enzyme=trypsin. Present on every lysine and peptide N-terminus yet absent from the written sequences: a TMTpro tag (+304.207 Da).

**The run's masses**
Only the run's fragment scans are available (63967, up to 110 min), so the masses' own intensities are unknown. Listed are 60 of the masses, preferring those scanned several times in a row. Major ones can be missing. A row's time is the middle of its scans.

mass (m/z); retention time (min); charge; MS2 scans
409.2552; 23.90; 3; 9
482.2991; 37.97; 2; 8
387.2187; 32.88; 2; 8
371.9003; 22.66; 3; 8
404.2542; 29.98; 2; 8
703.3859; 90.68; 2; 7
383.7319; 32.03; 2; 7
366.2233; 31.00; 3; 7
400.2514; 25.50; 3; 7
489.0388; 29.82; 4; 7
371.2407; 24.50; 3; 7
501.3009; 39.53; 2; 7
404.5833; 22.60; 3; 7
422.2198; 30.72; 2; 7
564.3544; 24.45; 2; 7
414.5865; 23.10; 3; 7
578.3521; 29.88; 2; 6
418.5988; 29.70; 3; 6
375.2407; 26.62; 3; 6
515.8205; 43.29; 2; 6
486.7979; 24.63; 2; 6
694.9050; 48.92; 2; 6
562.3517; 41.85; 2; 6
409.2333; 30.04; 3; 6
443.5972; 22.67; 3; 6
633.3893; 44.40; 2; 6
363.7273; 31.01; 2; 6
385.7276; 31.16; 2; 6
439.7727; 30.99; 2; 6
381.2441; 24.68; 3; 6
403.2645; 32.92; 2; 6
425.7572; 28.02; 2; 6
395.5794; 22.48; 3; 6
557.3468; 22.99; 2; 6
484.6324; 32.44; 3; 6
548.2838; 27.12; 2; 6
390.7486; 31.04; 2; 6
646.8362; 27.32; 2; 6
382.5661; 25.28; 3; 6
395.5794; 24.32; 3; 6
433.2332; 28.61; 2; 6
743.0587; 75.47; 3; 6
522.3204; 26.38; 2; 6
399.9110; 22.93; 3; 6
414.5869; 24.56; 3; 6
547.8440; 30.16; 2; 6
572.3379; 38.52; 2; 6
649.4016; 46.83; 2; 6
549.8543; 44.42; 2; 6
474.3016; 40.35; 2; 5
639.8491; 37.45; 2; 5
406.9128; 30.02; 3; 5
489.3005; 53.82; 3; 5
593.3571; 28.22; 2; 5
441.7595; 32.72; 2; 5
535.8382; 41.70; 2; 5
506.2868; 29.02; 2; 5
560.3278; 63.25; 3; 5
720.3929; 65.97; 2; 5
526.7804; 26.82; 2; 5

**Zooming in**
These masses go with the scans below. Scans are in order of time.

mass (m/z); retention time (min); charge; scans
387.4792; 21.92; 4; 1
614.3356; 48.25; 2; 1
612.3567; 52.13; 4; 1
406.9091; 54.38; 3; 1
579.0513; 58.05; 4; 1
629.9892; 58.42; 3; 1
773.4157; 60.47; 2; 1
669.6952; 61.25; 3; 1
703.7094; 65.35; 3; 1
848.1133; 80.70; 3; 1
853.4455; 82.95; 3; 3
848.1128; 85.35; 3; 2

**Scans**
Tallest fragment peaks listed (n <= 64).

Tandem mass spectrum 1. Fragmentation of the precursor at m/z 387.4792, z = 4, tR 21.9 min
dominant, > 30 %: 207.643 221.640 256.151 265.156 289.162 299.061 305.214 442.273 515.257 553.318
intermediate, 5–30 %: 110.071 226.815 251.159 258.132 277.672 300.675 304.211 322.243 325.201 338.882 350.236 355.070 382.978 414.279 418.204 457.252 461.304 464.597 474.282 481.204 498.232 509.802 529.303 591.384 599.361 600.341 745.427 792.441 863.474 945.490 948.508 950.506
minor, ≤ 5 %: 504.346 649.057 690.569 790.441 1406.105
Peptide candidates:
1. HSAKPENR: 0.99
What each peak is: 110.071 is immonium H; 221.640 is b1++; 256.151 is b2-H2O++; 258.132 is y4++; 265.156 is b2++; 289.162 is y2; 300.675 is b3++; 305.214 is intact tag; 382.978 is precursor-H2O++++; 414.279 is a1; 418.204 is y3; 442.273 is b1; 474.282 is y5++; 498.232 is y4-NH3; 504.346 is int. AK; 509.802 is y6++; 515.257 is y4; 529.303 is b2; 553.318 is y7++; 600.341 is b3

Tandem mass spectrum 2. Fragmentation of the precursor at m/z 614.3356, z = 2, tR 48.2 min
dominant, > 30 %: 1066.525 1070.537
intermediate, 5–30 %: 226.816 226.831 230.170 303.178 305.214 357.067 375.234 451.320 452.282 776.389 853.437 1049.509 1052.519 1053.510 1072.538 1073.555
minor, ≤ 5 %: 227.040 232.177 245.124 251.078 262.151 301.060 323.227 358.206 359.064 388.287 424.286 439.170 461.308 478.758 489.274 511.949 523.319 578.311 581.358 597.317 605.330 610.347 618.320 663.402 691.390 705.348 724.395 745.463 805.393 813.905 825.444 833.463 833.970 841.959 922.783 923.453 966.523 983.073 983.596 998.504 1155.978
Peptide candidates:
1. FASGGELSR: 0.99
What each peak is: 245.124 is y2-NH3; 262.151 is y2; 305.214 is intact tag; 358.206 is y3-NH3; 375.234 is y3; 424.286 is a1; 452.282 is b1; 523.319 is b2; 605.330 is precursor-H2O++; 610.347 is b3; 618.320 is y6; 705.348 is y7; 724.395 is b5; 776.389 is y8; 825.444 is a6; 853.437 is b6; 966.523 is b7

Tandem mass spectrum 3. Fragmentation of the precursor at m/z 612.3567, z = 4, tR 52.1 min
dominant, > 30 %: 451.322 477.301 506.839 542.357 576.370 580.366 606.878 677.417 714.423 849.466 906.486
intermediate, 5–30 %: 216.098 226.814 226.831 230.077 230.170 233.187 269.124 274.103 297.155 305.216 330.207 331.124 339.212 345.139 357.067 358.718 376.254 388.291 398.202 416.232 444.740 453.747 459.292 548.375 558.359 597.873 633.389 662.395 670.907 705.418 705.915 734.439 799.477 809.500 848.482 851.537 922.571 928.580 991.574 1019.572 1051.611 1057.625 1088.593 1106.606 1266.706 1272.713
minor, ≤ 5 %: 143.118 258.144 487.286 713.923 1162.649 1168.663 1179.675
Peptide candidates:
1. ATVTGDGLSQEAKEK: 0.99
What each peak is: 216.098 is int. SQ; 230.077 is int. GDG; 258.144 is int. VTG; 274.103 is int. TGD; 305.216 is intact tag; 331.124 is int. TGDG; 345.139 is int. SQE; 376.254 is b1; 451.322 is y1; 459.292 is b2-H2O; 477.301 is b2; 506.839 is y3++; 542.357 is y4++; 548.375 is a3; 558.359 is b3-H2O; 576.370 is b3; 580.366 is y2; 597.873 is y5-H2O++; 606.878 is y5++; 633.389 is int. EAK; 662.395 is y6-NH3++; 670.907 is y6++; 677.417 is b4; 705.418 is y7-H2O++; 705.915 is y7-NH3++; 714.423 is y7++; 734.439 is b5; 799.477 is y9++; 848.482 is y10-NH3++; 849.466 is b6; 906.486 is b7; 991.574 is a8; 1019.572 is b8; 1088.593 is b9-H2O; 1106.606 is b9

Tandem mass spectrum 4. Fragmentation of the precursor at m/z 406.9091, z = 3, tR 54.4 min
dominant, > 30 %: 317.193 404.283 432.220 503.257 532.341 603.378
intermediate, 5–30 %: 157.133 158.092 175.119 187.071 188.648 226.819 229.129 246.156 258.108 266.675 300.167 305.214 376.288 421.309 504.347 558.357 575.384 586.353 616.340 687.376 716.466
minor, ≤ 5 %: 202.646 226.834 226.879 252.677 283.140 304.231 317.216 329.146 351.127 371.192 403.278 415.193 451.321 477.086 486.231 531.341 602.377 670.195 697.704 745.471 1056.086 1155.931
Peptide candidates:
1. VQALADAAR: 0.99
What each peak is: 158.092 is y1-NH3; 175.119 is y1; 187.071 is int. AD; 229.129 is y2-NH3; 246.156 is y2; 258.108 is int. ADA; 300.167 is y3-NH3; 305.214 is intact tag; 317.193 is y3; 329.146 is int. ADAA; 371.192 is int. ALAD; 376.288 is a1; 404.283 is b1; 415.193 is y4-NH3; 432.220 is y4; 486.231 is y5-NH3; 503.257 is y5; 504.347 is a2; 532.341 is b2; 575.384 is a3; 586.353 is b3-NH3; 603.378 is b3; 616.340 is y6; 687.376 is y7; 716.466 is b4

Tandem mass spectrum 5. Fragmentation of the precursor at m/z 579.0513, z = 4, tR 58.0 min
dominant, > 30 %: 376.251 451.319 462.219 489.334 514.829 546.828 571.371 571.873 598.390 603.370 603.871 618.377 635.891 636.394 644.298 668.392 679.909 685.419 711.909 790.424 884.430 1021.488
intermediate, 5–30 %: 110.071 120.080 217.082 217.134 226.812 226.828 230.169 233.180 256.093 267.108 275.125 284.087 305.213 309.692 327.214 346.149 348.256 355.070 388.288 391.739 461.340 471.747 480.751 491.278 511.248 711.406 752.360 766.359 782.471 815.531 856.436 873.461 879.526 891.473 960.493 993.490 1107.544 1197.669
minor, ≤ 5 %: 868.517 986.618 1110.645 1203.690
Peptide candidates:
1. GEETYHHEPFPSFK: 0.99
What each peak is: 110.071 is immonium H; 120.080 is immonium F; 305.213 is intact tag; 391.739 is y4++; 451.319 is y1; 462.219 is b9+++; 491.278 is b2; 511.248 is b6++; 598.390 is y2; 644.298 is b8++; 668.392 is y3-NH3; 685.419 is y3; 766.359 is b10++; 782.471 is y4; 856.436 is a5; 884.430 is b5; 993.490 is a6; 1021.488 is b6
Probable co-eluting peptide: ALEGDTSEIGRPAIM(+15.99)K (4+), giving 489.334 is b2; 618.377 is b3; 790.424 is b5; 879.526 is y5; 891.473 is b6; 1107.544 is b8

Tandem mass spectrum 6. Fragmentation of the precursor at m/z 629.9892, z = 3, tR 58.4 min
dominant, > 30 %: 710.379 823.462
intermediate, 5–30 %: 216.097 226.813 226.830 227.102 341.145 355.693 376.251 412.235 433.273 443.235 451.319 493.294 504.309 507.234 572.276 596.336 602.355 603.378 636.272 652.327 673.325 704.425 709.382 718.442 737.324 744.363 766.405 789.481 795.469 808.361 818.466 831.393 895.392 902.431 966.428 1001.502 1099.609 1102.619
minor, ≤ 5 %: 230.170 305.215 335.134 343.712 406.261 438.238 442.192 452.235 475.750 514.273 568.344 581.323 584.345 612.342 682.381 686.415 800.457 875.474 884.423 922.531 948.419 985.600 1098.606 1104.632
Peptide candidates:
1. AGYNLVASATEGQM(+15.99)R: 0.99
What each peak is: 305.215 is intact tag; 335.134 is int. GYN; 376.251 is b1; 433.273 is b2; 443.235 is y4-CH4SO; 507.234 is y4; 568.344 is a3; 572.276 is y5-CH4SO; 596.336 is b3; 636.272 is y5; 673.325 is y6-CH4SO; 682.381 is a4; 710.379 is b4; 737.324 is y6; 744.363 is y7-CH4SO; 795.469 is a5; 808.361 is y7; 823.462 is b5; 831.393 is y8-CH4SO; 895.392 is y8; 902.431 is y9-CH4SO; 922.531 is b6; 948.419 is y9-H2O; 966.428 is y9; 1001.502 is y10-CH4SO

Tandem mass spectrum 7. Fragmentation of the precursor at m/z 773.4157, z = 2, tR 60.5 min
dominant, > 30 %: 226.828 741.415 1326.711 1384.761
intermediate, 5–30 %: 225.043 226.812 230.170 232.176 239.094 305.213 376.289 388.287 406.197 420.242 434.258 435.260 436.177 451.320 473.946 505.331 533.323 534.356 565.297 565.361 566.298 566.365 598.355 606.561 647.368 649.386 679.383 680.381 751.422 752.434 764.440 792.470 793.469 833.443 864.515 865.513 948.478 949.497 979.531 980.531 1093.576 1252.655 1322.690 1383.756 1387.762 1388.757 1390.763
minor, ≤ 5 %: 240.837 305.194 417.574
Peptide candidates:
1. DINWDM(+15.99)K: 0.90
What each peak is: 305.213 is intact tag; 420.242 is b1; 451.320 is y1; 505.331 is a2; 533.323 is b2; 534.356 is y2-CH4SO; 598.355 is y2; 647.368 is b3; 649.386 is y3-CH4SO; 741.415 is precursor-CH4SO++; 833.443 is b4; 948.478 is b5

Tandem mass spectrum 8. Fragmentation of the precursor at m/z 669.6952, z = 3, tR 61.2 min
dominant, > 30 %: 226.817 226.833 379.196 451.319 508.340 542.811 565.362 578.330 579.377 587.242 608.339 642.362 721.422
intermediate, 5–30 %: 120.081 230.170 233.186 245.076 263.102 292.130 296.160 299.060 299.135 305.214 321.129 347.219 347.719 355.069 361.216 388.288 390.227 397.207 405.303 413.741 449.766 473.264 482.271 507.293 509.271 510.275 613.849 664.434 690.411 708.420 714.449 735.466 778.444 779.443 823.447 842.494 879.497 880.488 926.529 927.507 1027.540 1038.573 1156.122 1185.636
Peptide candidates:
1. GM(+15.99)VIGTTGFDEAGK: 0.99
What each peak is: 120.081 is immonium F; 305.214 is intact tag; 451.319 is y1; 508.340 is y2; 509.271 is b2; 579.377 is y3; 608.339 is b3; 690.411 is y4-H2O; 708.420 is y4; 714.449 is b5-CH4SO; 721.422 is b4; 778.444 is b5; 823.447 is y5; 879.497 is b6; 1027.540 is y7

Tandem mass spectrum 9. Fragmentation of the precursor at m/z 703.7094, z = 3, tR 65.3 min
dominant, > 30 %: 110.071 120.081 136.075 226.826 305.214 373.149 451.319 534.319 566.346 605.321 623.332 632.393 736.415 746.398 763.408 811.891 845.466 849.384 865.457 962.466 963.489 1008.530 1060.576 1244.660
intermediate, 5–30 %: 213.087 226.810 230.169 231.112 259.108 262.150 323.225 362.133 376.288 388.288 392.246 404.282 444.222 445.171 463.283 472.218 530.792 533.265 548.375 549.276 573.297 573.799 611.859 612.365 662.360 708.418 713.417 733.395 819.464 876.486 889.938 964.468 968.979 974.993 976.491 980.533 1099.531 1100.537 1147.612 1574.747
Peptide candidates:
1. SSGSIEPSPSITLNYPR: 0.99
What each peak is: 136.075 is immonium Y; 305.214 is intact tag; 392.246 is b1; 530.792 is y9++; 549.276 is y4; 573.297 is y16+++; 605.321 is b4-H2O; 623.332 is b4; 662.360 is y5; 708.418 is a5; 736.415 is b5; 763.408 is y6; 865.457 is b6; 876.486 is y7; 1060.576 is y9; 1147.612 is y10; 1244.660 is y11
Probable co-eluting peptide: SAAPDVYHLANMAAESR (3+), giving 262.150 is y2; 463.283 is b2; 533.265 is y5; 534.319 is b3; 746.398 is b5; 845.466 is b6; 849.384 is y8; 962.466 is y9; 1008.530 is b7; 1099.531 is y10

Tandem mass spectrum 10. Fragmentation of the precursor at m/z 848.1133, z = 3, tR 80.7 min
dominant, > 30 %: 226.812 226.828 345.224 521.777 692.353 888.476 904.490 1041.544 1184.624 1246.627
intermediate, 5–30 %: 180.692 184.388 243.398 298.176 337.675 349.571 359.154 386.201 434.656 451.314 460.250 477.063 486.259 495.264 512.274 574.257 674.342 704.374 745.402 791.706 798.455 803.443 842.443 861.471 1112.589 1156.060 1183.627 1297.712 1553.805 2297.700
Peptide candidates:
1. ADNSPVTAADIAAHTVIMDGLR: 0.99
What each peak is: 298.176 is int. PVT; 345.224 is y3; 359.154 is int. TAAD; 460.250 is y4; 512.274 is y9-H2O++; 574.257 is y5-NH3; 674.342 is b4-H2O; 692.353 is b4; 704.374 is y6; 803.443 is y7; 842.443 is precursor-NH3+++; 888.476 is b6; 904.490 is y8; 1041.544 is y9; 1112.589 is y10; 1183.627 is y11; 1184.624 is b21++; 1246.627 is b10; 1553.805 is y15

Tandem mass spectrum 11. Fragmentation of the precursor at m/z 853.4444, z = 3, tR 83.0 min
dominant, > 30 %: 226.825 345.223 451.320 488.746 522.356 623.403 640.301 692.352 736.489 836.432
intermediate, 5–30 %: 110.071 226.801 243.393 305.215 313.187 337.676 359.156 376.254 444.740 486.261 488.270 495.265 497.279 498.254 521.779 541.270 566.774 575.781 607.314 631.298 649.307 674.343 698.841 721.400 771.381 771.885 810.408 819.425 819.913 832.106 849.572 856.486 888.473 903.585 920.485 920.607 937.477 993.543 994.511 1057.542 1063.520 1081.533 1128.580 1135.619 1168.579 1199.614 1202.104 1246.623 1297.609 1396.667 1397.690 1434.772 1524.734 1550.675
Compared with scan 10, the neutral mass is about 15.99 Da heavier. The peaks in common include scan 10's b4, b6, b10 and y3. Moved by the same mass: scan 10's y8 to 920.485, y9 to 1057.542, y10 to 1128.580, y11 to 1199.614.
Peptide candidates:
1. ADNSPVTAADIAAHTVIM(+15.99)DGLR: 0.90
What each peak is: 110.071 is immonium H; 305.215 is intact tag; 345.223 is y3; 359.156 is int. TAAD; 376.254 is b1; 674.343 is b4-H2O; 692.352 is b4; 819.913 is b14++; 832.106 is precursor-CH4SO+++; 856.486 is y8-CH4SO; 888.473 is b6; 920.485 is y8; 993.543 is y9-CH4SO; 1057.542 is y9; 1128.580 is y10; 1135.619 is y11-CH4SO; 1199.614 is y11; 1246.623 is b10; 1434.772 is y14-CH4SO
Probable co-eluting peptide: TSDLDTGSSEVQIALLTAK (3+), giving 451.320 is y1; 522.356 is y2; 623.403 is y3; 721.400 is b4; 736.489 is y4; 836.432 is b5; 849.572 is y5; 920.607 is y6; 937.477 is b6; 1081.533 is b8; 1297.609 is b10; 1396.667 is b11; 1524.734 is b12

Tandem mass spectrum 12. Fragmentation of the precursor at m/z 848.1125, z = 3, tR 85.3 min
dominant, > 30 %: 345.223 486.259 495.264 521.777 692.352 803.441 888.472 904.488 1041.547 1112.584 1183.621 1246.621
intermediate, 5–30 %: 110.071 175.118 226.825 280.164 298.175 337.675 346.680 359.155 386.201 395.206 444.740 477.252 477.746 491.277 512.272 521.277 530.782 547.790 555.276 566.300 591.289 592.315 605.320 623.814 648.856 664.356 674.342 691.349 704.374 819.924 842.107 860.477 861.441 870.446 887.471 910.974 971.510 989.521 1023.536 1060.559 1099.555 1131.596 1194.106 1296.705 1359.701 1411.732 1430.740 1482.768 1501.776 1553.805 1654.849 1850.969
Same precursor as scan 10, but 5 min later. Recurring here: that scan's y3, y6, y7, y8, y9, y10, y11 and y15.
Peptide candidates:
1. ADNSPVTAADIAAHTVIMDGLR: 0.99
What each peak is: 110.071 is immonium H; 175.118 is y1; 280.164 is int. PVT-H2O; 298.175 is int. PVT; 345.223 is y3; 359.155 is int. TAAD; 491.277 is b2; 512.272 is y9-H2O++; 521.277 is y9++; 547.790 is y10-H2O++; 555.276 is int. PVTAAD; 591.289 is y5; 592.315 is y11++; 605.320 is b3; 648.856 is y12++; 664.356 is a4; 674.342 is b4-H2O; 692.352 is b4; 704.374 is y6; 803.441 is y7; 819.924 is b14++; 842.107 is precursor-H2O+++; 860.477 is a6; 861.441 is b15-H2O++; 870.446 is b15++; 887.471 is y8-NH3; 888.472 is b6; 904.488 is y8; 910.974 is b16-H2O++; 971.510 is b7-H2O; 989.521 is b7; 1023.536 is y9-H2O; 1041.547 is y9; 1060.559 is b8; 1099.555 is b19++; 1112.584 is y10; 1131.596 is b9; 1183.621 is y11; 1246.621 is b10; 1296.705 is y12; 1359.701 is b11; 1411.732 is y13; 1430.740 is b12; 1482.768 is y14; 1501.776 is b13; 1553.805 is y15; 1654.849 is y16; 1850.969 is y18

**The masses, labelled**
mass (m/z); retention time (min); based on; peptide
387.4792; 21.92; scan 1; HSAKPENR
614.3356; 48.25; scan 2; FASGGELSR
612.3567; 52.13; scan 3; ATVTGDGLSQEAKEK
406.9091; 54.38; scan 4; VQALADAAR
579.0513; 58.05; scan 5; GEETYHHEPFPSFK
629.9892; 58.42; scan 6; AGYNLVASATEGQM(+15.99)R
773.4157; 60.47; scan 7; DINWDM(+15.99)K
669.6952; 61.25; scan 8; GM(+15.99)VIGTTGFDEAGK
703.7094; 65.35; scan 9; SSGSIEPSPSITLNYPR
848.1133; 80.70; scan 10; ADNSPVTAADIAAHTVIMDGLR
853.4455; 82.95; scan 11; ADNSPVTAADIAAHTVIM(+15.99)DGLR
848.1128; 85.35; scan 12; ADNSPVTAADIAAHTVIMDGLR